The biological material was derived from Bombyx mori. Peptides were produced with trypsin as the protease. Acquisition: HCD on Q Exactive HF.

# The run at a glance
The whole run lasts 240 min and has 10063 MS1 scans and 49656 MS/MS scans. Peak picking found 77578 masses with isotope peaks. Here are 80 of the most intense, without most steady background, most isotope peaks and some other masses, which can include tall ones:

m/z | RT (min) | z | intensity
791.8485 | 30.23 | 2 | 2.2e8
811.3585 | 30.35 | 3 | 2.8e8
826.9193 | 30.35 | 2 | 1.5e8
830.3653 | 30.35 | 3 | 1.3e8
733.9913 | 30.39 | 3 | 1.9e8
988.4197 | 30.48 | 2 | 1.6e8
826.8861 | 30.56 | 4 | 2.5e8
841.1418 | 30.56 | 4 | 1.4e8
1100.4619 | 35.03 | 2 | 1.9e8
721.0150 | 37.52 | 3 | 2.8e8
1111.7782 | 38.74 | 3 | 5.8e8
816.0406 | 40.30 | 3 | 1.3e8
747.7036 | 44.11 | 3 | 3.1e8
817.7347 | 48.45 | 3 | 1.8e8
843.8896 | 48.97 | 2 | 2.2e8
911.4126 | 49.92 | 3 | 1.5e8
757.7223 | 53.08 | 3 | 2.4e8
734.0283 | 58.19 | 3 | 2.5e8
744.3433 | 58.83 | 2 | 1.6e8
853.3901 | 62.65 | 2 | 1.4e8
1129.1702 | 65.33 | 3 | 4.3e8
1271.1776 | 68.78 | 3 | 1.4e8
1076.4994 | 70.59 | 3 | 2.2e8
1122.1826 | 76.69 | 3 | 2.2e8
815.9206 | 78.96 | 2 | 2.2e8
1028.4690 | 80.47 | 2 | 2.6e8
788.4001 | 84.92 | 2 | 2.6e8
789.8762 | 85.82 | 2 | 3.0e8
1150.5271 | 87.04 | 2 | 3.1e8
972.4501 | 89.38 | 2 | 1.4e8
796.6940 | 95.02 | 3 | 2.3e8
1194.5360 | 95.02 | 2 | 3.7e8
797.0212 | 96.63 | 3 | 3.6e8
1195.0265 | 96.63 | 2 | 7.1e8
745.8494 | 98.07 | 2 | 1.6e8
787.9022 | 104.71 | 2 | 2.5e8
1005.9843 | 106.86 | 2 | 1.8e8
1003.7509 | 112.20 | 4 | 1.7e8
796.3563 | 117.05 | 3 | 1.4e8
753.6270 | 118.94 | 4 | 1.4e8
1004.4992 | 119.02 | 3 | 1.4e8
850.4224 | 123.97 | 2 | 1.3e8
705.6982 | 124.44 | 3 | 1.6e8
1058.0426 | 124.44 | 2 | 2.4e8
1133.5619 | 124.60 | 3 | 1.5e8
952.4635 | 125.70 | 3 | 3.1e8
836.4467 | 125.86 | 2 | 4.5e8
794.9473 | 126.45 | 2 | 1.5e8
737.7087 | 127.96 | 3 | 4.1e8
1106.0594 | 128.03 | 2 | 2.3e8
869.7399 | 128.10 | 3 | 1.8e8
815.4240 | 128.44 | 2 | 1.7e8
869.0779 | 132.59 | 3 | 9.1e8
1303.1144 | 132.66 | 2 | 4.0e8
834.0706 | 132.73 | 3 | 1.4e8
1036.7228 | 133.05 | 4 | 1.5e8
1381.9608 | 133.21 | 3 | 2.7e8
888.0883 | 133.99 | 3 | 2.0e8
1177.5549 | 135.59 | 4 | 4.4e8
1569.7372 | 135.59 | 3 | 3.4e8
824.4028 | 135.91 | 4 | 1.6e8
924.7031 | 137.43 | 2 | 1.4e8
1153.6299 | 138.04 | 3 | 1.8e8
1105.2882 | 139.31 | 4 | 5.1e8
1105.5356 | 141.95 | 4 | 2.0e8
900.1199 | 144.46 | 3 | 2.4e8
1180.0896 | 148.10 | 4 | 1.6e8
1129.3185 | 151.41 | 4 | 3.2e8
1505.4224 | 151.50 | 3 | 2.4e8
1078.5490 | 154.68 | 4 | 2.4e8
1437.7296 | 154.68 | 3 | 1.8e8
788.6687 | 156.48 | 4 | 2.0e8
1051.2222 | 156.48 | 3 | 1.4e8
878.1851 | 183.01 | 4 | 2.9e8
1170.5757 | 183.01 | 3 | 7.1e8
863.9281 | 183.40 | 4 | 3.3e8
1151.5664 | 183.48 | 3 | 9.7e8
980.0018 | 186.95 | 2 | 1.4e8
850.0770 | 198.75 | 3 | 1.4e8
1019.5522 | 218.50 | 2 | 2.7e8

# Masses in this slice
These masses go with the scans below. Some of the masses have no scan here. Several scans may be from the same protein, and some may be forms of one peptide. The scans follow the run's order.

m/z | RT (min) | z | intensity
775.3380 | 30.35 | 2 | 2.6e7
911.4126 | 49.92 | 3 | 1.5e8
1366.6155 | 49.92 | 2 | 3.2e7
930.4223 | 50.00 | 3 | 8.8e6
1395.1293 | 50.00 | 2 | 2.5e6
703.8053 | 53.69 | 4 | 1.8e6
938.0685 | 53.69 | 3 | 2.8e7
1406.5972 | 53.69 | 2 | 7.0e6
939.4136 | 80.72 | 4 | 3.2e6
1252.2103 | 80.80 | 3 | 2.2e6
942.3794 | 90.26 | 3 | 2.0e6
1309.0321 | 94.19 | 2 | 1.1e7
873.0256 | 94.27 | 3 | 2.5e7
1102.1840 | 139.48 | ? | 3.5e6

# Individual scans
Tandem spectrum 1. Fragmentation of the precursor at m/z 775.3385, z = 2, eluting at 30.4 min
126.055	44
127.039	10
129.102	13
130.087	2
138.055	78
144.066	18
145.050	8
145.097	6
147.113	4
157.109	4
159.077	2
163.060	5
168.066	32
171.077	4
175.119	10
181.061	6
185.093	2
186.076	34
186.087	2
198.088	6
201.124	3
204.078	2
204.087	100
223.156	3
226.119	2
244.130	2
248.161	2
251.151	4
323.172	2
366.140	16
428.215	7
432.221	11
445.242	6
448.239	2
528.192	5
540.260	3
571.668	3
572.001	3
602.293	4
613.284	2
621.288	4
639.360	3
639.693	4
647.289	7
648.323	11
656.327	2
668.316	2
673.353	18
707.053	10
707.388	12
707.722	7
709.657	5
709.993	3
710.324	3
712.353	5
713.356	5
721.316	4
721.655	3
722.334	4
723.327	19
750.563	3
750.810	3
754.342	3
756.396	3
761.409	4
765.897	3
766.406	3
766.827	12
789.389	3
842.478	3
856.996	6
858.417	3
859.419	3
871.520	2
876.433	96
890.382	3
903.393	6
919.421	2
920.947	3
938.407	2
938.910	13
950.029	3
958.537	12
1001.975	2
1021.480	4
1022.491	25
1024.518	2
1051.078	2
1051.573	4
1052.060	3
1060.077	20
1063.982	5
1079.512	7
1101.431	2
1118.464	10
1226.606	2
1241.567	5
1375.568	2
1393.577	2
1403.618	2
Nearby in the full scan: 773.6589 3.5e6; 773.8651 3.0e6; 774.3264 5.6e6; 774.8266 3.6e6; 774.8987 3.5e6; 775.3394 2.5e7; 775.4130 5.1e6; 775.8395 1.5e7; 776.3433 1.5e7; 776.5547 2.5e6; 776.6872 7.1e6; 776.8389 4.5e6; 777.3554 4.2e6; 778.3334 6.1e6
Peak identities:
175.119 → y1
432.221 → y4
903.393 → y8
1393.577 → y12
647.289 → b5
1118.464 → b9
1375.568 → b12
157.109 → y1-H2O
1101.431 → b9-NH3
766.827 → p-NH3++
Top candidate: RNFNDNNQDGAER
Posterior probability: 90%

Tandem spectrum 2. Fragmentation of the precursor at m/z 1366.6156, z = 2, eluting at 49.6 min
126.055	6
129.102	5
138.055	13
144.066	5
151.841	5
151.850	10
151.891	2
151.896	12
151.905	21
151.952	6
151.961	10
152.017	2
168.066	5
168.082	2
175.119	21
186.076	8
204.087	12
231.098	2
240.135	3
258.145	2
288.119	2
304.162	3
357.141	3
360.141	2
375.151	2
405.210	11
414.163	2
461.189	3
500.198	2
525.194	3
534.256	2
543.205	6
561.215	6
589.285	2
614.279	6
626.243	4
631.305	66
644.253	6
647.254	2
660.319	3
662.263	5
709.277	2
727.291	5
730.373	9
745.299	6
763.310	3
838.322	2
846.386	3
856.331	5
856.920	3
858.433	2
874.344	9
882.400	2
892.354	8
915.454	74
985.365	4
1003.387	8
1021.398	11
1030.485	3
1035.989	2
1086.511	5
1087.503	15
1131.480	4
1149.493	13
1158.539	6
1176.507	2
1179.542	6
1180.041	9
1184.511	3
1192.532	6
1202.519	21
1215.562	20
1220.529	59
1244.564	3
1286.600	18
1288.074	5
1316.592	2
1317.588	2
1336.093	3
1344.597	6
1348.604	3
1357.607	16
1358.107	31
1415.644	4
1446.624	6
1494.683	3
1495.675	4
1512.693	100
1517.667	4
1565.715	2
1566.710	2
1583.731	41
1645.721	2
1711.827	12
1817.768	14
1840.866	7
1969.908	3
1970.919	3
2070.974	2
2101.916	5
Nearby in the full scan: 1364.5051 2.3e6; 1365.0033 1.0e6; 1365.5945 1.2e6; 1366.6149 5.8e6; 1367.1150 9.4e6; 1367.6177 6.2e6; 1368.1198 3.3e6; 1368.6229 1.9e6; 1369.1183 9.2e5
Peak identities:
175.119 → y1
304.162 → y2
405.210 → y3
534.256 → y4
631.305 → y5
730.373 → y6
858.433 → y7
915.454 → y8
1030.485 → y9
1087.503 → y10
1158.539 → y11
1215.562 → y12
1286.600 → y13
1415.644 → y14
1512.693 → y15
1583.731 → y16
1711.827 → y17
1840.866 → y18
1969.908 → y19
2070.974 → y20
1035.989 → y20++
1086.511 → y21++
1179.542 → y23++
375.151 → b4
561.215 → b6
662.263 → b7
763.310 → b8
892.354 → b9
1021.398 → b10
1149.493 → b11
1220.529 → b12
1317.588 → b13
1446.624 → b14
1517.667 → b15
1645.721 → b17
1817.768 → b19
2101.916 → b22
614.279 → y5-NH3
1494.683 → y15-H2O
1495.675 → y15-NH3
1565.715 → y16-H2O
1566.710 → y16-NH3
357.141 → b4-H2O
414.163 → b5-H2O
543.205 → b6-H2O
644.253 → b7-H2O
745.299 → b8-H2O
874.344 → b9-H2O
1003.387 → b10-H2O
1131.480 → b11-H2O
1202.519 → b12-H2O
1192.532 → a12
1357.607 → p-H2O++
1358.107 → p-NH3++
231.098 → internal ET
240.135 → internal EK-H2O
258.145 → internal EK
288.119 → internal GET
360.141 → internal TEE
461.189 → internal ETTE
1180.041 → y23++ isotope
1970.919 → y19 isotope
Top candidate: TGSEGETTEEKAPEAGAGDGQVPETER
Posterior probability: 99%

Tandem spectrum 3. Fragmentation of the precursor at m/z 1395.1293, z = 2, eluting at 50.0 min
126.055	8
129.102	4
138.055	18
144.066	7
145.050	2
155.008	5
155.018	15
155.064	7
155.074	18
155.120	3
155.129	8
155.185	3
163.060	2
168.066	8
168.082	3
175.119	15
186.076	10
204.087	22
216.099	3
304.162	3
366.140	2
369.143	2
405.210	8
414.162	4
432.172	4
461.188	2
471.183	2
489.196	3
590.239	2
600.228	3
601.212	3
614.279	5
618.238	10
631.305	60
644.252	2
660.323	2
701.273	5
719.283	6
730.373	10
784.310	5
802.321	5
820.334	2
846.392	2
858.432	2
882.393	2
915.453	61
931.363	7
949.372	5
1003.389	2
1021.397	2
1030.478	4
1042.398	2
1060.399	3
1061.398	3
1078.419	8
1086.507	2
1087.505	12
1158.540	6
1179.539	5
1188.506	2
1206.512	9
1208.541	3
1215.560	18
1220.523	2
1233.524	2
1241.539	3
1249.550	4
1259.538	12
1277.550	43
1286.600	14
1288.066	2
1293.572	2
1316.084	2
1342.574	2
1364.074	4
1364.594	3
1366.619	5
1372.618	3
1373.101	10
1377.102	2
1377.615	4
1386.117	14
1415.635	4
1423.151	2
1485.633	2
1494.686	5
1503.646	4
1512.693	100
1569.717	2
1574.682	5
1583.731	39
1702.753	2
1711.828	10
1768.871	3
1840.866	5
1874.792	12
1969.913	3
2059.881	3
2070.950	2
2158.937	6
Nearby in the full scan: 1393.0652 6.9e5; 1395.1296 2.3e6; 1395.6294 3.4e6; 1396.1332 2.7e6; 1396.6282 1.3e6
Against scan 2, this peptide measures about 57.03 Da heavier. The peaks in common include that scan's y15, y16, y17, y18, y19, y20, y21++ and y23++. Shifted by that mass: scan 2's b4 to 432.172, b6 to 618.238, b7 to 719.283, b8 to 820.334, b9 to 949.372.
Peak identities:
175.119 → y1
304.162 → y2
405.210 → y3
631.305 → y5
730.373 → y6
858.432 → y7
915.453 → y8
1030.478 → y9
1087.505 → y10
1158.540 → y11
1215.560 → y12
1286.600 → y13
1415.635 → y14
1512.693 → y15
1583.731 → y16
1711.828 → y17
1840.866 → y18
1969.913 → y19
2070.950 → y20
1086.507 → y21++
1179.539 → y23++
1316.084 → y26++
216.099 → b2
432.172 → b4
489.196 → b5
618.238 → b6
719.283 → b7
820.334 → b8
949.372 → b9
1078.419 → b10
1206.512 → b11
1277.550 → b12
1503.646 → b14
1574.682 → b15
1702.753 → b17
1874.792 → b19
2059.881 → b21
2158.937 → b22
614.279 → y5-NH3
1494.686 → y15-H2O
414.162 → b4-H2O
471.183 → b5-H2O
600.228 → b6-H2O
701.273 → b7-H2O
802.321 → b8-H2O
931.363 → b9-H2O
1060.399 → b10-H2O
1188.506 → b11-H2O
1259.538 → b12-H2O
1485.633 → b14-H2O
590.239 → a6
1249.550 → a12
1386.117 → p-H2O++
461.188 → internal ETTE
1061.398 → b10-H2O isotope
Top candidate: [Carbamidomethyl]-TGSEGETTEEKAPEAGAGDGQVPETER
Posterior probability: 70%
Next best: none of these (prob. 30%)

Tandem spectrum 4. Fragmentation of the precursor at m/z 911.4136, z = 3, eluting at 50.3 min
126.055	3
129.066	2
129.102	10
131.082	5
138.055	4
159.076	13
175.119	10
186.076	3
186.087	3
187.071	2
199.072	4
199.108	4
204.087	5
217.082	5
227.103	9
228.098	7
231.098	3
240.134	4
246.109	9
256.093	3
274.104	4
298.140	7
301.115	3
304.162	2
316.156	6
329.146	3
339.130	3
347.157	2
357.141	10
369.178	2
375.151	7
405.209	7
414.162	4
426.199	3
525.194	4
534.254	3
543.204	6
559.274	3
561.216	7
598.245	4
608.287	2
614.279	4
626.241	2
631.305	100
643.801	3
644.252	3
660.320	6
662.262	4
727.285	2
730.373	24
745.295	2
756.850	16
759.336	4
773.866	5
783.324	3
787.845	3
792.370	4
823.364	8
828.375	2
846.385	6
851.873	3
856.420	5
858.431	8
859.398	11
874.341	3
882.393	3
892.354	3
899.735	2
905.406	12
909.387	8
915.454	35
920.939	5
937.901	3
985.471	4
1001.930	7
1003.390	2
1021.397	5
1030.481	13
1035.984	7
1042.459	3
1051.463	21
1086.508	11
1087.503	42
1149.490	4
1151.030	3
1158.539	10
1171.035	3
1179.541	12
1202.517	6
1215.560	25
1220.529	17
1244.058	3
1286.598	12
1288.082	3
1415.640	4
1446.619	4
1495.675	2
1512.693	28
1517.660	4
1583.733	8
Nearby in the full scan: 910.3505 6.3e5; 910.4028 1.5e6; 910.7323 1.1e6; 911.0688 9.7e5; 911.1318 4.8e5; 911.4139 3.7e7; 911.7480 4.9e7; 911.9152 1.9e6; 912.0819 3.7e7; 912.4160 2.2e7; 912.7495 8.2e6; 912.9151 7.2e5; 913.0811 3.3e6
Same neutral mass as scan 2, at another charge. Shared peaks include that scan's y12, y13, y14, y15, y16, y20++, y21++ and y23++.
Peak identities:
175.119 → y1
304.162 → y2
405.209 → y3
534.254 → y4
631.305 → y5
316.156 → y5++
730.373 → y6
858.431 → y7
915.454 → y8
1030.481 → y9
1087.503 → y10
1158.539 → y11
1215.560 → y12
608.287 → y12++
1286.598 → y13
643.801 → y13++
1415.640 → y14
1512.693 → y15
756.850 → y15++
1583.733 → y16
792.370 → y16++
856.420 → y17++
920.939 → y18++
1035.984 → y20++
1086.508 → y21++
1151.030 → y22++
1179.541 → y23++
1244.058 → y24++
159.076 → b2
246.109 → b3
375.151 → b4
561.216 → b6
662.262 → b7
892.354 → b9
1021.397 → b10
1149.490 → b11
1220.529 → b12
1446.619 → b14
1517.660 → b15
759.336 → b15++
787.845 → b16++
823.364 → b17++
851.873 → b18++
909.387 → b19++
937.901 → b20++
1001.930 → b21++
1051.463 → b22++
614.279 → y5-NH3
1495.675 → y15-NH3
1171.035 → y23-NH3++
228.098 → b3-H2O
357.141 → b4-H2O
414.162 → b5-H2O
543.204 → b6-H2O
644.252 → b7-H2O
745.295 → b8-H2O
874.341 → b9-H2O
1003.390 → b10-H2O
1202.517 → b12-H2O
1042.459 → b22-H2O++
131.082 → a2
347.157 → a4
905.406 → p-H2O+++
129.066 → internal AG
186.087 → internal GQ
187.071 → internal EG
199.072 → internal SE-H2O
199.108 → internal PE-CO
217.082 → internal SE
227.103 → internal PE
231.098 → internal ET
256.093 → internal GSE-H2O
274.104 → internal GSE
298.140 → internal APE
301.115 → internal DGQ
329.146 → internal EAGA
369.178 → internal APEA
426.199 → internal PEAGA
Top candidate: TGSEGETTEEKAPEAGAGDGQVPETER
Posterior probability: 99%

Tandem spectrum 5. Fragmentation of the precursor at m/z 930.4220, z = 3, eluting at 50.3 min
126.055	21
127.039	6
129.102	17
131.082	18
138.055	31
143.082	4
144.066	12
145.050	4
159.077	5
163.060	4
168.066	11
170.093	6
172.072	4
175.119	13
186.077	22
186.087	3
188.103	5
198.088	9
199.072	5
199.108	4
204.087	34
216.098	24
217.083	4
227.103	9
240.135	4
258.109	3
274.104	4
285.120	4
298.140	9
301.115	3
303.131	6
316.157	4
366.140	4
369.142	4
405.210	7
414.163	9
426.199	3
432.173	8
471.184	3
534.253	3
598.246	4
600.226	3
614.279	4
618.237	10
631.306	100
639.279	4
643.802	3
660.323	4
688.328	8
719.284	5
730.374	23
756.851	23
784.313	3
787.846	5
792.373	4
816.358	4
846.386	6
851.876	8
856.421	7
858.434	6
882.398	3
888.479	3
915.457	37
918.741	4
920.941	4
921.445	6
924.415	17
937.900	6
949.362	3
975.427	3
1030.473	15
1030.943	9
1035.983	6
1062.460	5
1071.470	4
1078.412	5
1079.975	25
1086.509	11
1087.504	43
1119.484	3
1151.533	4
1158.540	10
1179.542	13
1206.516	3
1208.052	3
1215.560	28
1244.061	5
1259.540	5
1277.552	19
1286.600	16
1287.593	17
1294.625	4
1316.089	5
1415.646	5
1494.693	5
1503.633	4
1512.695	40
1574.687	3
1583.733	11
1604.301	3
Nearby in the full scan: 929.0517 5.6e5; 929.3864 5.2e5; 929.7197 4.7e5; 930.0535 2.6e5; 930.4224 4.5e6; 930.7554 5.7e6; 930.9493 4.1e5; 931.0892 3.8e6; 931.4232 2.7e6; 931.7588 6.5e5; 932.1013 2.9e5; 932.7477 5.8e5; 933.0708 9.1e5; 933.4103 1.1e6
Against scan 4, the neutral mass is about 57.03 Da heavier. Recurring here: that scan's y16, y16++, y17++, y18++, y20++, y21++, y23++ and y24++. Shifted by that mass: scan 4's b2 to 216.098, b3 to 303.131, b4 to 432.173, b6 to 618.237, b7 to 719.284.
Peak identities:
175.119 → y1
405.210 → y3
534.253 → y4
631.306 → y5
316.157 → y5++
730.374 → y6
858.434 → y7
915.457 → y8
1030.473 → y9
1087.504 → y10
1158.540 → y11
1215.560 → y12
1286.600 → y13
643.802 → y13++
1415.646 → y14
1512.695 → y15
756.851 → y15++
1583.733 → y16
792.373 → y16++
856.421 → y17++
920.941 → y18++
1035.983 → y20++
1086.509 → y21++
1179.542 → y23++
1244.061 → y24++
1316.089 → y26++
159.077 → b1
216.098 → b2
303.131 → b3
432.173 → b4
618.237 → b6
719.284 → b7
1078.412 → b10
1206.516 → b11
1277.552 → b12
639.279 → b12++
1574.687 → b15
787.846 → b15++
816.358 → b16++
851.876 → b17++
937.900 → b19++
1079.975 → b22++
614.279 → y5-NH3
1494.693 → y15-H2O
198.088 → b2-H2O
285.120 → b3-H2O
414.163 → b4-H2O
471.184 → b5-H2O
600.226 → b6-H2O
1259.540 → b12-H2O
1071.470 → b22-NH3++
131.082 → a1
188.103 → a2
924.415 → p-H2O+++
186.087 → internal GQ
199.072 → internal SE-H2O
199.108 → internal PE-CO
217.083 → internal SE
227.103 → internal PE
258.109 → internal EAG
274.104 → internal GSE
298.140 → internal APE
301.115 → internal DGQ
426.199 → internal PEAGA
921.445 → y18++ isotope
1287.593 → y13 isotope
Top candidate: [Carbamidomethyl]-TGSEGETTEEKAPEAGAGDGQVPETER
Posterior probability: 80%
Next best: none of these (prob. 20%)

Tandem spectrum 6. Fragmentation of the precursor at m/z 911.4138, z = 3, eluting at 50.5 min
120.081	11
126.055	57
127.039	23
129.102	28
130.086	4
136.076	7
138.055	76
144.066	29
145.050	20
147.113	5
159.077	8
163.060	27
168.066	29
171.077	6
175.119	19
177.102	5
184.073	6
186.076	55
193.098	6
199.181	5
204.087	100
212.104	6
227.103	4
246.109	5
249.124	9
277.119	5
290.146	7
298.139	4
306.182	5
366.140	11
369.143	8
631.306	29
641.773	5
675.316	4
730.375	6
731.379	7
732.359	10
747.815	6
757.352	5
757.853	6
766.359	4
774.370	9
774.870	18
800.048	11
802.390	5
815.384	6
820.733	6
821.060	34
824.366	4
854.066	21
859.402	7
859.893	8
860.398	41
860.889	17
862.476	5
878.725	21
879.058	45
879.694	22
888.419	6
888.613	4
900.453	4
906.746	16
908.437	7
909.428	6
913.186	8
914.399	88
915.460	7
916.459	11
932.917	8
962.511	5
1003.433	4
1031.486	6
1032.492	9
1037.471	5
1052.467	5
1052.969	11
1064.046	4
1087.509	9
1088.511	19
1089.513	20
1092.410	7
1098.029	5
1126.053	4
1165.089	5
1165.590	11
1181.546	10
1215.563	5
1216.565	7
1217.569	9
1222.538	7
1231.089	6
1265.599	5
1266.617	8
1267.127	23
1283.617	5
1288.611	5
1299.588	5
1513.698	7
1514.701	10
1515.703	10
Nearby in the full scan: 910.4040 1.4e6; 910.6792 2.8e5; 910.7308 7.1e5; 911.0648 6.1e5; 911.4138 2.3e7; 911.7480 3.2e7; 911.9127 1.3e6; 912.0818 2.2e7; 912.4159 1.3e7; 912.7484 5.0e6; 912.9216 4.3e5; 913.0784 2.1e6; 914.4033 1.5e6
The same precursor as scan 4 and at about the same time. The peaks in common include that scan's b2, b3, y1, y5, y6, y8, y10 and y12.
Peak identities:
175.119 → y1
631.306 → y5
730.375 → y6
915.460 → y8
1087.509 → y10
1215.563 → y12
159.077 → b2
246.109 → b3
1216.565 → y12 isotope
1217.569 → y12 2nd isotope
Top candidate: TGSEGETTEEKAPEAGAGDGQVPETER
Posterior probability: 90%

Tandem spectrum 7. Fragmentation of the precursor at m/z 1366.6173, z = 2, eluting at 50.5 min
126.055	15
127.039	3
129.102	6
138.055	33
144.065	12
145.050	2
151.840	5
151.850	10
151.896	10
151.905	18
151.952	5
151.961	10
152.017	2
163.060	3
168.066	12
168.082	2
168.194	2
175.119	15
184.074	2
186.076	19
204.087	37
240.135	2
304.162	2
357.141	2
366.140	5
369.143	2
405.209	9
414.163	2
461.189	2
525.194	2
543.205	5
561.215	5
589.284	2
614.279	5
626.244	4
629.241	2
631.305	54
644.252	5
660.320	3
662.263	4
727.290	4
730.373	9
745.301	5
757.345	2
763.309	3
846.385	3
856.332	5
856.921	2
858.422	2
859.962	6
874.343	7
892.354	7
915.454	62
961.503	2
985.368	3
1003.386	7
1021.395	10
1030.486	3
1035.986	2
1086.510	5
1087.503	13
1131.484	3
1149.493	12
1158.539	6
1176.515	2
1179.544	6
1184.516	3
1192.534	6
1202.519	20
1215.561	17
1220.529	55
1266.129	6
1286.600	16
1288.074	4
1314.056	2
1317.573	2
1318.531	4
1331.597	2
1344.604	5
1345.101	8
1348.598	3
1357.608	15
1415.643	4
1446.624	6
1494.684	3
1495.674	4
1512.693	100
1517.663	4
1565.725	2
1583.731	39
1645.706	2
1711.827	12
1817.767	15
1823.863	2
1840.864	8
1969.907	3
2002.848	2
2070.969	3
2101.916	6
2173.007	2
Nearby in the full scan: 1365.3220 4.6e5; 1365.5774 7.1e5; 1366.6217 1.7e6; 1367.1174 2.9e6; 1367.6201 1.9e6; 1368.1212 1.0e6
Same neutral mass as scan 6, at another charge and at about the same time. Shared peaks include that scan's y1, y5, y6, y8, y10 and y12.
Peak identities:
175.119 → y1
304.162 → y2
405.209 → y3
631.305 → y5
730.373 → y6
915.454 → y8
1030.486 → y9
1087.503 → y10
1158.539 → y11
1215.561 → y12
1286.600 → y13
1415.643 → y14
1512.693 → y15
1583.731 → y16
1711.827 → y17
1840.864 → y18
1969.907 → y19
2070.969 → y20
1035.986 → y20++
1086.510 → y21++
1179.544 → y23++
561.215 → b6
662.263 → b7
763.309 → b8
892.354 → b9
1021.395 → b10
1149.493 → b11
1220.529 → b12
1317.573 → b13
1446.624 → b14
1517.663 → b15
1645.706 → b17
1817.767 → b19
2002.848 → b21
2101.916 → b22
614.279 → y5-NH3
1494.684 → y15-H2O
1495.674 → y15-NH3
1565.725 → y16-H2O
357.141 → b4-H2O
414.163 → b5-H2O
543.205 → b6-H2O
644.252 → b7-H2O
745.301 → b8-H2O
874.343 → b9-H2O
1003.386 → b10-H2O
1131.484 → b11-H2O
1202.519 → b12-H2O
1192.534 → a12
1357.608 → p-H2O++
461.189 → internal ETTE
Top candidate: TGSEGETTEEKAPEAGAGDGQVPETER
Posterior probability: 99%

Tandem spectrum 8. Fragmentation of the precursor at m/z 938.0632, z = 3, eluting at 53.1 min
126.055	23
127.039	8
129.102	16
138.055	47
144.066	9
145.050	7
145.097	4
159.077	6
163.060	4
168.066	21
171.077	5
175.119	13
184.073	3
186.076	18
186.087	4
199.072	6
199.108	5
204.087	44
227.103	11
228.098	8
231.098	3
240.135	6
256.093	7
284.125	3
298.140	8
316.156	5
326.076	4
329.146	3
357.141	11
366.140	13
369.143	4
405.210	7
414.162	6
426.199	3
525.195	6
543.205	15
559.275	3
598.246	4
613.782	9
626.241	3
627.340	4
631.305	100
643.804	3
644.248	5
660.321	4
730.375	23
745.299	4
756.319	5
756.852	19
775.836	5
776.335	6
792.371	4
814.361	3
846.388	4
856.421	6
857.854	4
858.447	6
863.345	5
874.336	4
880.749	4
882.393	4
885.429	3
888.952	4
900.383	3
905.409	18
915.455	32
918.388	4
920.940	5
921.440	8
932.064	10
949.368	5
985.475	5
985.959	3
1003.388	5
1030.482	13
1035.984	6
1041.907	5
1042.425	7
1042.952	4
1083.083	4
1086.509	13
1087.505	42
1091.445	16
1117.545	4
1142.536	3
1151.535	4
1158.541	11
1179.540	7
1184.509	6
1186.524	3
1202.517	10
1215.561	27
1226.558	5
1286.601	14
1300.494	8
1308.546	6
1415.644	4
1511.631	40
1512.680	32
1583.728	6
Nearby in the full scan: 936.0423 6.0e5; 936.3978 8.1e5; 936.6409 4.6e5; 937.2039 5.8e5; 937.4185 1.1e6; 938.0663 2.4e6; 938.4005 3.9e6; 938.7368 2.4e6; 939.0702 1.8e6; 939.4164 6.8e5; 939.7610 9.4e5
Relative to scan 7, the neutral mass is about 79.95 Da heavier. Recurring here: scan 7's y11, y12, y13, y14, y16, y20++, y21++ and y23++. Shifted by that mass: scan 7's b12 to 1300.494.
Peak identities:
175.119 → y1
405.210 → y3
631.305 → y5
316.156 → y5++
730.375 → y6
915.455 → y8
1030.482 → y9
1087.505 → y10
1158.541 → y11
1215.561 → y12
1286.601 → y13
643.804 → y13++
1415.644 → y14
756.852 → y15++
1583.728 → y16
792.371 → y16++
856.421 → y17++
920.940 → y18++
1035.984 → y20++
1086.509 → y21++
1179.540 → y23++
159.077 → b2
326.076 → b3
1300.494 → b12
863.345 → b17++
949.368 → b19++
1041.907 → b21++
1091.445 → b22++
228.098 → b3-H3PO4
357.141 → b4-H3PO4
414.162 → b5-H3PO4
543.205 → b6-H3PO4
644.248 → b7-H3PO4
745.299 → b8-H3PO4
874.336 → b9-H3PO4
1003.388 → b10-H3PO4
1202.517 → b12-H3PO4
814.361 → b17-H3PO4++
900.383 → b19-H3PO4++
905.409 → p-H3PO4+++
932.064 → p-H2O+++
186.087 → internal GQ
199.108 → internal PE-CO
227.103 → internal PE
231.098 → internal ET
298.140 → internal APE
329.146 → internal EAGA
426.199 → internal PEAGA
921.440 → y18++ isotope
Top candidate: TGS[Phospho]EGETTEEKAPEAGAGDGQVPETER
Posterior probability: 95%

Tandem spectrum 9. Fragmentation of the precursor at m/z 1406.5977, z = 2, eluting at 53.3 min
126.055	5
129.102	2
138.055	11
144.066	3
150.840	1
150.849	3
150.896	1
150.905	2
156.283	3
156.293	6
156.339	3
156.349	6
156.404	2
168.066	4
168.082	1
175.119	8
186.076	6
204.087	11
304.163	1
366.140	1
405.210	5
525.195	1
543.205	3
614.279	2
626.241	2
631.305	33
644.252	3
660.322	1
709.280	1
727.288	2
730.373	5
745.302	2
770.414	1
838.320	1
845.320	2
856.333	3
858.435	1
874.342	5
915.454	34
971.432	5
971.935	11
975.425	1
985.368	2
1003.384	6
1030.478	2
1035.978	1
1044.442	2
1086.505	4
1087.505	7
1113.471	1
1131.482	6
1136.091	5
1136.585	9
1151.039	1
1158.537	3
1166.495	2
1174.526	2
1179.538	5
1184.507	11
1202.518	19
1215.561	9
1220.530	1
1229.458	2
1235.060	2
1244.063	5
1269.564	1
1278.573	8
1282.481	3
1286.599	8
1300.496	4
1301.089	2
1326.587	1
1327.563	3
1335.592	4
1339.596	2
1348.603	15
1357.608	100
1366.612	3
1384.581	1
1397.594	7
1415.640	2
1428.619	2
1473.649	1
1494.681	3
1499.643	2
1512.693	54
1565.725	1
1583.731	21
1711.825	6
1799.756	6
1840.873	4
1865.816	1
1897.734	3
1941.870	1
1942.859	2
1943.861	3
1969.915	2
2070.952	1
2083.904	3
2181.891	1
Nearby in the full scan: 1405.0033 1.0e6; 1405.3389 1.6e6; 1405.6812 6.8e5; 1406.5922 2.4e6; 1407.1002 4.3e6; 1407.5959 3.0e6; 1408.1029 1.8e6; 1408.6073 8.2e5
The same neutral mass as scan 8, at another charge and at about the same time. The peaks in common include scan 8's y11, y12, y13, y14, y16, y20++, y21++ and y23++.
Peak identities:
175.119 → y1
304.163 → y2
405.210 → y3
631.305 → y5
730.373 → y6
858.435 → y7
915.454 → y8
1030.478 → y9
1087.505 → y10
1158.537 → y11
1215.561 → y12
1286.599 → y13
1415.640 → y14
1512.693 → y15
1583.731 → y16
1711.825 → y17
1840.873 → y18
1969.915 → y19
2070.952 → y20
1035.978 → y20++
1086.505 → y21++
1151.039 → y22++
1179.538 → y23++
1244.063 → y24++
1327.563 → y25++
1229.458 → b11
1300.496 → b12
1897.734 → b19
2181.891 → b22
614.279 → y5-NH3
1269.564 → y13-NH3
1494.681 → y15-H2O
1565.725 → y16-H2O
1235.060 → y24-H2O++
1278.573 → y25-H3PO4++
543.205 → b6-H3PO4
644.252 → b7-H3PO4
745.302 → b8-H3PO4
874.342 → b9-H3PO4
1003.384 → b10-H3PO4
1131.482 → b11-H3PO4
1202.518 → b12-H3PO4
1282.481 → b12-H2O
1428.619 → b14-H3PO4
1499.643 → b15-H3PO4
1799.756 → b19-H3PO4
2083.904 → b22-H3PO4
1357.608 → p-H3PO4++
1397.594 → p-H2O++
Top candidate: TGS[Phospho]EGETTEEKAPEAGAGDGQVPETER
Posterior probability: 95%

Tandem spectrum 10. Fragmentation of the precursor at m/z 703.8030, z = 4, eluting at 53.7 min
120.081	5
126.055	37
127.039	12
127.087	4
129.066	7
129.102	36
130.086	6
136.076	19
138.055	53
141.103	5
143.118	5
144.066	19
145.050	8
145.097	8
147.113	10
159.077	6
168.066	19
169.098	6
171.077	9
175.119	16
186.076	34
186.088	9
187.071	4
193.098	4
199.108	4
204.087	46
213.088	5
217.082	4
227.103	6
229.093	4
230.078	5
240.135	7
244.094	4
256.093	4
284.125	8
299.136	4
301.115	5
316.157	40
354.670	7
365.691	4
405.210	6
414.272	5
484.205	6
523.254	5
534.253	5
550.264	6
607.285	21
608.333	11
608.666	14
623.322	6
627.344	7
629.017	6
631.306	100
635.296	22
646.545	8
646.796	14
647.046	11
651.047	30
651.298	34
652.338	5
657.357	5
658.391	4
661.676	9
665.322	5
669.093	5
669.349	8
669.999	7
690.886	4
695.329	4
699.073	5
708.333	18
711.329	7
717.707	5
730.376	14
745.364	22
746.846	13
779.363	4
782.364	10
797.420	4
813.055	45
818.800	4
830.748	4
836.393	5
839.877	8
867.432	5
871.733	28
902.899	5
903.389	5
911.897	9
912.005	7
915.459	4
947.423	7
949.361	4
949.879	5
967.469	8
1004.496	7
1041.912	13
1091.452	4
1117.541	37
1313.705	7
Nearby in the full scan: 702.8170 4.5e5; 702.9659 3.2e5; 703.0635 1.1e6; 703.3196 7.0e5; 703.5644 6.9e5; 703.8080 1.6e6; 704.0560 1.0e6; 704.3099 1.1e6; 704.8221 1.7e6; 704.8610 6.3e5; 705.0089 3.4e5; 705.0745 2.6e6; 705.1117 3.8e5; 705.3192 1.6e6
The same neutral mass as scan 9, at another charge and at about the same time. Recurring here: scan 9's y1, y3, y5, y6 and y8.
Peak identities:
175.119 → y1
405.210 → y3
534.253 → y4
631.306 → y5
316.157 → y5++
730.376 → y6
365.691 → y6++
915.459 → y8
159.077 → b2
1041.912 → b21++
1091.452 → b22++
635.296 → y13-NH3++
186.088 → internal GAG
230.078 → internal GDG
244.094 → internal AGD
301.115 → internal DGQ
Top candidate: TGS[Phospho]EGETTEEKAPEAGAGDGQVPETER
Posterior probability: 55%
Next best: TGSEGET[Phospho]TEEKAPEAGAGDGQVPETER (prob. 10%); T[Phospho]GSEGETTEEKAPEAGAGDGQVPETER (prob. 5%); TGSEGETT[Phospho]EEKAPEAGAGDGQVPETER (prob. 5%); none of these (prob. 25%)
The doubt is over which residue is modified.

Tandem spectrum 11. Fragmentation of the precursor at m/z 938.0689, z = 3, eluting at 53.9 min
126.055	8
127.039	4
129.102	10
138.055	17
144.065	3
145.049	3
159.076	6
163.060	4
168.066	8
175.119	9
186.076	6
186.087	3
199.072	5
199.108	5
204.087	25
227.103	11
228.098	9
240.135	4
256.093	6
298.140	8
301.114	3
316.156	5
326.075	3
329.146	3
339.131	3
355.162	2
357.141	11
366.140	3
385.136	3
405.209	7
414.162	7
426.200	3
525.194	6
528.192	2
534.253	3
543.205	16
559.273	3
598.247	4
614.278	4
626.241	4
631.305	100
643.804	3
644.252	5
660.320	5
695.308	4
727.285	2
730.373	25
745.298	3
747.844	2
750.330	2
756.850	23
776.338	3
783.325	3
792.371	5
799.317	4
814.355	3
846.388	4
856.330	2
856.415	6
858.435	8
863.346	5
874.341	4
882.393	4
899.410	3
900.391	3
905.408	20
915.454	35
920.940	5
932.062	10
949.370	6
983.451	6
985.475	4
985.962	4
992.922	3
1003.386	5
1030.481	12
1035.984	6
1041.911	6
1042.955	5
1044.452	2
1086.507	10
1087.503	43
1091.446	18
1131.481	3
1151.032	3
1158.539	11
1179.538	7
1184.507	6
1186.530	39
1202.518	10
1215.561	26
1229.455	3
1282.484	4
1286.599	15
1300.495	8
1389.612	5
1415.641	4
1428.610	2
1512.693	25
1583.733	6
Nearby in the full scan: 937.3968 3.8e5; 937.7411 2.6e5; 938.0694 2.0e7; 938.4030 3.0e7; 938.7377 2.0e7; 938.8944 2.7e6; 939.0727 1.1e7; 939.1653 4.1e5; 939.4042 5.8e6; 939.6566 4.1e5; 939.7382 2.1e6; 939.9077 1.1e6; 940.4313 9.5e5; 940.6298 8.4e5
Same neutral mass as scan 9, at another charge. Recurring here: that scan's y13, y14, y15, y16, y20++, y21++, y22++ and y23++.
Peak identities:
175.119 → y1
405.209 → y3
534.253 → y4
631.305 → y5
316.156 → y5++
730.373 → y6
858.435 → y7
915.454 → y8
1030.481 → y9
1087.503 → y10
1158.539 → y11
1215.561 → y12
1286.599 → y13
643.804 → y13++
1415.641 → y14
1512.693 → y15
756.850 → y15++
1583.733 → y16
792.371 → y16++
856.415 → y17++
920.940 → y18++
1035.984 → y20++
1086.507 → y21++
1151.032 → y22++
1179.538 → y23++
159.076 → b2
326.075 → b3
1229.455 → b11
1300.495 → b12
799.317 → b15++
863.346 → b17++
949.370 → b19++
1041.911 → b21++
1091.446 → b22++
614.278 → y5-NH3
747.844 → y15-H2O++
228.098 → b3-H3PO4
357.141 → b4-H3PO4
414.162 → b5-H3PO4
543.205 → b6-H3PO4
644.252 → b7-H3PO4
745.298 → b8-H3PO4
874.341 → b9-H3PO4
1003.386 → b10-H3PO4
1131.481 → b11-H3PO4
1202.518 → b12-H3PO4
1282.484 → b12-H2O
1428.610 → b14-H3PO4
750.330 → b15-H3PO4++
814.355 → b17-H3PO4++
900.391 → b19-H3PO4++
992.922 → b21-H3PO4++
905.408 → p-H3PO4+++
932.062 → p-H2O+++
186.087 → internal GQ
199.108 → internal PE-CO
227.103 → internal PE
298.140 → internal APE
301.114 → internal DGQ
329.146 → internal EAGA
355.162 → internal PEAG
426.200 → internal PEAGA
Top candidate: TGS[Phospho]EGETTEEKAPEAGAGDGQVPETER
Posterior probability: 90%
Next best: T[Phospho]GSEGETTEEKAPEAGAGDGQVPETER (prob. 5%)
The doubt is over which residue is modified.

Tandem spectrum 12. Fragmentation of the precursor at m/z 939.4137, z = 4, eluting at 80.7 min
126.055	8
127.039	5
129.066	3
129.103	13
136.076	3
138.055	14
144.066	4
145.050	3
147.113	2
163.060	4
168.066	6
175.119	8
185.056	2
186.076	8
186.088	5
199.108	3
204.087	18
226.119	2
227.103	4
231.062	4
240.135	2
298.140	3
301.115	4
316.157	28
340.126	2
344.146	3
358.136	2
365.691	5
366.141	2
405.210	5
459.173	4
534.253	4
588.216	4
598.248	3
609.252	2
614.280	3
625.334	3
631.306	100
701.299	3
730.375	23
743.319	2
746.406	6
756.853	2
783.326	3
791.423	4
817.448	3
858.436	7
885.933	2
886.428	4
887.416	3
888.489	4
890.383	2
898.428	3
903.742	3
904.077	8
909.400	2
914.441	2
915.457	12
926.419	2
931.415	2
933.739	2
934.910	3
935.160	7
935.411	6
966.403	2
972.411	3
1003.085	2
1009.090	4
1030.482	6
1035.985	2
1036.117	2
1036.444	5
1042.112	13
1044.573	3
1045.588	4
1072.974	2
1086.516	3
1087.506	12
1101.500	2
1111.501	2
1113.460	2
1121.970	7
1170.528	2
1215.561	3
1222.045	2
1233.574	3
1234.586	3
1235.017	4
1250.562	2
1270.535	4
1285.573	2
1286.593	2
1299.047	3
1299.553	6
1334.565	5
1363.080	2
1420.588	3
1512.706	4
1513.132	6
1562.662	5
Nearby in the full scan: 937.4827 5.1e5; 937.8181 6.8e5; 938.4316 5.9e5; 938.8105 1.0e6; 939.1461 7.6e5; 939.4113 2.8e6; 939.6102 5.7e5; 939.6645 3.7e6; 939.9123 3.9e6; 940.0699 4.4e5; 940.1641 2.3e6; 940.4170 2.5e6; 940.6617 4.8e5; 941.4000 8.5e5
Against scan 11, this peptide measures about 942.44 Da heavier. Recurring here: that scan's y9, y10, y12, y13, y15, y15++, y20++ and y21++. Moved by the same mass, divided by the ion's charge: scan 11's b2 to 1101.500 (b10 here), b15++ to 1270.535 (b23++ here), b17++ to 1334.565 (b25++ here), b19++ to 1420.588 (b27++ here), b21++ to 1513.132 (b29++ here).
Peak identities:
175.119 → y1
405.210 → y3
534.253 → y4
631.306 → y5
316.157 → y5++
730.375 → y6
365.691 → y6++
858.436 → y7
915.457 → y8
1030.482 → y9
1087.506 → y10
1215.561 → y12
1286.593 → y13
1512.706 → y15
756.853 → y15++
1035.985 → y20++
1086.516 → y21++
231.062 → b2
344.146 → b3
459.173 → b4
588.216 → b5
701.299 → b6
1101.500 → b10
1121.970 → b20++
1235.017 → b22++
1270.535 → b23++
1299.047 → b24++
1334.565 → b25++
1363.080 → b26++
1420.588 → b27++
966.403 → b28+++
1513.132 → b29++
1009.090 → b29+++
1562.662 → b30++
1042.112 → b30+++
614.280 → y5-NH3
898.428 → y8-NH3
926.419 → b8-NH3
1170.528 → b11-H3PO4
743.319 → b14-H3PO4++
1072.974 → b20-H3PO4++
1113.460 → b20-NH3++
1285.573 → b25-H3PO4++
934.910 → p-H2O++++
935.160 → p-NH3++++
129.066 → internal AG
186.088 → internal GQ
199.108 → internal PE-CO
227.103 → internal PE
298.140 → internal APE
301.115 → internal DGQ
358.136 → internal GDGQ
935.411 → p-NH3++++ isotope
1299.553 → b24++ isotope
Top candidate: DDLDELNKTGS[Phospho]EGETTEEKAPEAGAGDGQVPETER
Posterior probability: 85%
Next best: DDLDELNKT[Phospho]GSEGETTEEKAPEAGAGDGQVPETER (prob. 10%)
The doubt is over which residue is modified.

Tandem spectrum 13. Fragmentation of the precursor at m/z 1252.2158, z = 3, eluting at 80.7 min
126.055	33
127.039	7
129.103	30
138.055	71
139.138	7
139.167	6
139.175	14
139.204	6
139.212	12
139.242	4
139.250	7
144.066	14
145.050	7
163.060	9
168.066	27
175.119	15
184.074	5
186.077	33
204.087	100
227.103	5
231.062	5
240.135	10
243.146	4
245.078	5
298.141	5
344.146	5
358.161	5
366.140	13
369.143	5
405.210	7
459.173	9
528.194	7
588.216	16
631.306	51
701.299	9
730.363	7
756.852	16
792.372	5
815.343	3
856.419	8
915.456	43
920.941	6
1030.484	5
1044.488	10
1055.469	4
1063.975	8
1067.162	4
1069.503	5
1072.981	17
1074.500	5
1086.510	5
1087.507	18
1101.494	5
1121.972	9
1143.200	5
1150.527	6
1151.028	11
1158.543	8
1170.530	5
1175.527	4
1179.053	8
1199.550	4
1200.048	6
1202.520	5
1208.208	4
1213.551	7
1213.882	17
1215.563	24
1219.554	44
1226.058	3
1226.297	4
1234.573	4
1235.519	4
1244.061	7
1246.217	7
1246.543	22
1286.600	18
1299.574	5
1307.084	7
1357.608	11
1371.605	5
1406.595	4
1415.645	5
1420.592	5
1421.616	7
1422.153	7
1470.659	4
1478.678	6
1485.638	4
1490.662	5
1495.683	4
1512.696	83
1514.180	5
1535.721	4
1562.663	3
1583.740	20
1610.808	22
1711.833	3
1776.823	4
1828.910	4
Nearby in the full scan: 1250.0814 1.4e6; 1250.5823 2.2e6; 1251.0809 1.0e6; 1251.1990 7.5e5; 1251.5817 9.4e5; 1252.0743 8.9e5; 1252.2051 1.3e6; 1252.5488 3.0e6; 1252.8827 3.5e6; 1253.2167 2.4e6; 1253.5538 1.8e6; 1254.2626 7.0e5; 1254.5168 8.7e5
The same neutral mass as scan 12, in a different charge state and at about the same time. Shared peaks include that scan's y8, y9, y10, y12, y13, y15, y15++ and y21++.
Peak identities:
175.119 → y1
405.210 → y3
631.306 → y5
915.456 → y8
1030.484 → y9
1087.507 → y10
1158.543 → y11
1215.563 → y12
1286.600 → y13
1415.645 → y14
1512.696 → y15
756.852 → y15++
1583.740 → y16
792.372 → y16++
1711.833 → y17
856.419 → y17++
920.941 → y18++
1086.510 → y21++
1151.028 → y22++
1244.061 → y24++
1406.595 → y27++
1175.527 → y33+++
231.062 → b2
344.146 → b3
459.173 → b4
588.216 → b5
701.299 → b6
815.343 → b7
1044.488 → b9
1121.972 → b20++
1420.592 → b27++
1562.663 → b30++
1069.503 → y10-H2O
1495.683 → y15-NH3
1307.084 → y26-H3PO4++
1357.608 → y27-H3PO4++
1478.678 → y29-H3PO4++
1170.530 → b11-H3PO4
1299.574 → b12-H3PO4
1485.638 → b14-H3PO4
1072.981 → b20-H3PO4++
1371.605 → b27-H3PO4++
1219.554 → p-H3PO4+++
1246.217 → p-H2O+++
1246.543 → p-NH3+++
227.103 → internal PE
243.146 → internal NK
245.078 → internal DE
298.141 → internal APE
358.161 → internal LDE
Top candidate: DDLDELNKTGS[Phospho]EGETTEEKAPEAGAGDGQVPETER
Posterior probability: 98%

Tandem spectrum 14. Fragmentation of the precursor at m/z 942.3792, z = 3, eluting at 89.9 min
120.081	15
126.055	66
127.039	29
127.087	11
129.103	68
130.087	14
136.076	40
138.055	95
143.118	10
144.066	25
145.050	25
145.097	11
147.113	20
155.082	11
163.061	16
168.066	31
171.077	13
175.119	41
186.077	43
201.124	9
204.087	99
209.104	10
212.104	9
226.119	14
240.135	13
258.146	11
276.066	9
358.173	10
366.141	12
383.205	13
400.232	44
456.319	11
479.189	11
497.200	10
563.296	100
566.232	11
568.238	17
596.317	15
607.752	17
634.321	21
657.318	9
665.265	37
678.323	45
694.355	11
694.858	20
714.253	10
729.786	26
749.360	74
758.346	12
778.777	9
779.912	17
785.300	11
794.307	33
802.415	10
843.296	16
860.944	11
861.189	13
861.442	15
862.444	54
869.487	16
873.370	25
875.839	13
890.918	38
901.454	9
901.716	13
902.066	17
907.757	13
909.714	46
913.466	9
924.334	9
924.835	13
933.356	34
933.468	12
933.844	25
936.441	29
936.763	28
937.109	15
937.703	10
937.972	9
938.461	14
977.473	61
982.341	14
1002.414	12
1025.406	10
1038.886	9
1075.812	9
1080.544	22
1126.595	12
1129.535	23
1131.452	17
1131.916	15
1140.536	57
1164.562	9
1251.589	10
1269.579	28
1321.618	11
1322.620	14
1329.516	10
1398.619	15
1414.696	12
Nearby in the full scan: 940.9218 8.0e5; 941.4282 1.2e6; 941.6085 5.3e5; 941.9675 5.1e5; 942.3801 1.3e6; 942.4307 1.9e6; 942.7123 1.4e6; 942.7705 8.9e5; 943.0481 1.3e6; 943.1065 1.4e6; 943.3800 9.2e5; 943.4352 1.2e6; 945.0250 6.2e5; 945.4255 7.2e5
Peak identities:
175.119 → y1
400.232 → y3
563.296 → y4
678.323 → y5
749.360 → y6
862.444 → y7
977.473 → y8
1140.536 → y9
1269.579 → y10
1398.619 → y11
258.146 → b2
758.346 → b7
873.370 → b8
1002.414 → b9
1131.452 → b10
566.232 → b10++
714.253 → b12++
778.777 → b13++
843.296 → b14++
924.835 → b15++
982.341 → b16++
1038.886 → b17++
1131.916 → b19++
383.205 → y3-NH3
240.135 → b2-H2O
607.752 → b11-H3PO4++
1329.516 → b12-H3PO4
665.265 → b12-H3PO4++
729.786 → b13-H3PO4++
794.307 → b14-H3PO4++
875.839 → b15-H3PO4++
933.356 → b16-H3PO4++
1025.406 → b18-H3PO4++
909.714 → p-H3PO4+++
226.119 → internal PQ
136.076 → Imm-Y
Top candidate: KEGDRGDDEET[Phospho]DEEYDLADYPQR
Posterior probability: 99%

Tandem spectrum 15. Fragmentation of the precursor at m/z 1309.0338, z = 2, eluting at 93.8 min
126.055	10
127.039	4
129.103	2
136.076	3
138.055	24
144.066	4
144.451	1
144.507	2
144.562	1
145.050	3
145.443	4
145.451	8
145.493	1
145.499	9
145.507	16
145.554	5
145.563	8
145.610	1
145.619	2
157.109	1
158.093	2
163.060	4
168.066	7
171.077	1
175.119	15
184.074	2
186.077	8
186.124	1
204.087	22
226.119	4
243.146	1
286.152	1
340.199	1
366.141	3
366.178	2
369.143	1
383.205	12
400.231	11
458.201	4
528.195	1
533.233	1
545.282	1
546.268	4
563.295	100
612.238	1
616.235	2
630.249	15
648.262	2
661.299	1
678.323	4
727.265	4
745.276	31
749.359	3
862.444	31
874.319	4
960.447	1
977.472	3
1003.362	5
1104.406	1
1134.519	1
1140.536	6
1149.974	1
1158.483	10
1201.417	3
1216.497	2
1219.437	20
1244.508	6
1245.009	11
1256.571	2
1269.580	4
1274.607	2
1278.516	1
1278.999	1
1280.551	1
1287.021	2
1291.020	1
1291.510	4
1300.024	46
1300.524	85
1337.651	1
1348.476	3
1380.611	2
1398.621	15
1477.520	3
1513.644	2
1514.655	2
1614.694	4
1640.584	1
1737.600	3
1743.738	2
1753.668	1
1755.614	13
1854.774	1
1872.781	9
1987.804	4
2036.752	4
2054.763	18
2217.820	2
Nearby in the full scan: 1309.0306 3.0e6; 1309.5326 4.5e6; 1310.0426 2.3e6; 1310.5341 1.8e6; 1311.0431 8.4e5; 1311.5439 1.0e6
Relative to scan 14, the neutral mass is about 208.06 Da lighter. The peaks in common include that scan's y4, y5, y6, y7, y8, y9, y10 and y11.
Peak identities:
175.119 → y1
400.231 → y3
563.295 → y4
678.323 → y5
749.359 → y6
862.444 → y7
977.472 → y8
1140.536 → y9
1269.580 → y10
1398.621 → y11
1513.644 → y12
1614.694 → y13
1743.738 → y14
1872.781 → y15
1987.804 → y16
1158.483 → y19++
1244.508 → y21++
458.201 → b4
630.249 → b6
745.276 → b7
874.319 → b8
1003.362 → b9
1104.406 → b10
1219.437 → b11
1348.476 → b12
1477.520 → b13
1640.584 → b14
1755.614 → b15
2054.763 → b18
2217.820 → b19
157.109 → y1-H2O
158.093 → y1-NH3
286.152 → y2-NH3
383.205 → y3-NH3
545.282 → y4-H2O
546.268 → y4-NH3
661.299 → y5-NH3
960.447 → y8-NH3
1380.611 → y11-H2O
1854.774 → y15-H2O
1149.974 → y19-NH3++
612.238 → b6-H2O
727.265 → b7-H2O
1201.417 → b11-H2O
1737.600 → b15-H2O
2036.752 → b18-H2O
1300.024 → p-H2O++
1300.524 → p-NH3++
226.119 → internal PQ
136.076 → Imm-Y
1245.009 → y21++ isotope
1514.655 → y12 isotope
Top candidate: EGDRGDDEETDEEYDLADYPQR
Posterior probability: 99%

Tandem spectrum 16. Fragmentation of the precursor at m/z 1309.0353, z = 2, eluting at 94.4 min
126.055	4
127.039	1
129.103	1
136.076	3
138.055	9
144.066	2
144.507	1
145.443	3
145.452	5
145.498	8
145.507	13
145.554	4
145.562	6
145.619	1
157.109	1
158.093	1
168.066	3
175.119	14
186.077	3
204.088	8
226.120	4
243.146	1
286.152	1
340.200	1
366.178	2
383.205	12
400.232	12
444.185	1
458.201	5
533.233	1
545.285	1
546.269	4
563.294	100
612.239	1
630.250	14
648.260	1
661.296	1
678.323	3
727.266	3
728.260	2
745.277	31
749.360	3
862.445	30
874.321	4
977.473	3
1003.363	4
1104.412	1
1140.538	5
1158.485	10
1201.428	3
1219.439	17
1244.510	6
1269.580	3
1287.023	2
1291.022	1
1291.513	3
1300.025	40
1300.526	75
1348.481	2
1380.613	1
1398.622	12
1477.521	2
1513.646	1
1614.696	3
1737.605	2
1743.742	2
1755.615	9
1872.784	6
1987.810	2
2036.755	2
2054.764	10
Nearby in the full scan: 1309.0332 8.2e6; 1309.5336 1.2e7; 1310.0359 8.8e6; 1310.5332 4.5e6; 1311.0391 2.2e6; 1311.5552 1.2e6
Same precursor as scan 15. Recurring here: that scan's y11, y12, y13, y14, y15, y16, y19++ and y21++.
Peak identities:
175.119 → y1
400.232 → y3
563.294 → y4
678.323 → y5
749.360 → y6
862.445 → y7
977.473 → y8
1140.538 → y9
1269.580 → y10
1398.622 → y11
1513.646 → y12
1614.696 → y13
1743.742 → y14
1872.784 → y15
1987.810 → y16
1158.485 → y19++
1244.510 → y21++
458.201 → b4
630.250 → b6
745.277 → b7
874.321 → b8
1003.363 → b9
1104.412 → b10
1219.439 → b11
1348.481 → b12
1477.521 → b13
1755.615 → b15
2054.764 → b18
157.109 → y1-H2O
158.093 → y1-NH3
286.152 → y2-NH3
383.205 → y3-NH3
545.285 → y4-H2O
546.269 → y4-NH3
661.296 → y5-NH3
1380.613 → y11-H2O
612.239 → b6-H2O
727.266 → b7-H2O
1201.428 → b11-H2O
1737.605 → b15-H2O
2036.755 → b18-H2O
1300.025 → p-H2O++
1300.526 → p-NH3++
226.120 → internal PQ
444.185 → internal DRGD
136.076 → Imm-Y
Top candidate: EGDRGDDEETDEEYDLADYPQR
Posterior probability: 99%

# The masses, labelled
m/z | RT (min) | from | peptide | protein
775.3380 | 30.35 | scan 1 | RNFNDNNQDGAER | Vasa intronic protein (H9JB09)
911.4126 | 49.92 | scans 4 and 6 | TGSEGETTEEKAPEAGAGDGQVPETER | Vasa intronic protein (H9JB09)
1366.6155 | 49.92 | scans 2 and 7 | TGSEGETTEEKAPEAGAGDGQVPETER | Vasa intronic protein (H9JB09)
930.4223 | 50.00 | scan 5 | [Carbamidomethyl]-TGSEGETTEEKAPEAGAGDGQVPETER (uncertain) | Vasa intronic protein (H9JB09), if the peptide is right
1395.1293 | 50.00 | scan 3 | [Carbamidomethyl]-TGSEGETTEEKAPEAGAGDGQVPETER (uncertain) | Vasa intronic protein (H9JB09), if the peptide is right
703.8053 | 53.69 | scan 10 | TGS[Phospho]EGETTEEKAPEAGAGDGQVPETER (uncertain) | Vasa intronic protein (H9JB09), if the peptide is right
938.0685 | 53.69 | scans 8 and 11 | TGS[Phospho]EGETTEEKAPEAGAGDGQVPETER | Vasa intronic protein (H9JB09)
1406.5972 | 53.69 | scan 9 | TGS[Phospho]EGETTEEKAPEAGAGDGQVPETER | Vasa intronic protein (H9JB09)
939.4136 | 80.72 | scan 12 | DDLDELNKTGS[Phospho]EGETTEEKAPEAGAGDGQVPETER (site uncertain) | Vasa intronic protein (H9JB09)
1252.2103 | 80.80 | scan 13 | DDLDELNKTGS[Phospho]EGETTEEKAPEAGAGDGQVPETER | Vasa intronic protein (H9JB09)
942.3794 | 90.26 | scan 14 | KEGDRGDDEET[Phospho]DEEYDLADYPQR | Vasa intronic protein (H9JB09)
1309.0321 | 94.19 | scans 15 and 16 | EGDRGDDEETDEEYDLADYPQR | Vasa intronic protein (H9JB09)
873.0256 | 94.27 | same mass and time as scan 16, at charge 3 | EGDRGDDEETDEEYDLADYPQR | Vasa intronic protein (H9JB09)
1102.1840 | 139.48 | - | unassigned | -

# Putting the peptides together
- Scans 1, 2, 4, 6, 7, 8, 9, 11, 12, 13, 14, 15 and 16: 5 peptides of Vasa intronic protein (101741313, H9JB09). These scans cover residues 139-151, 209-243 and 296-318 of its 389 residues. Scans 3, 5 and 10 may belong here too.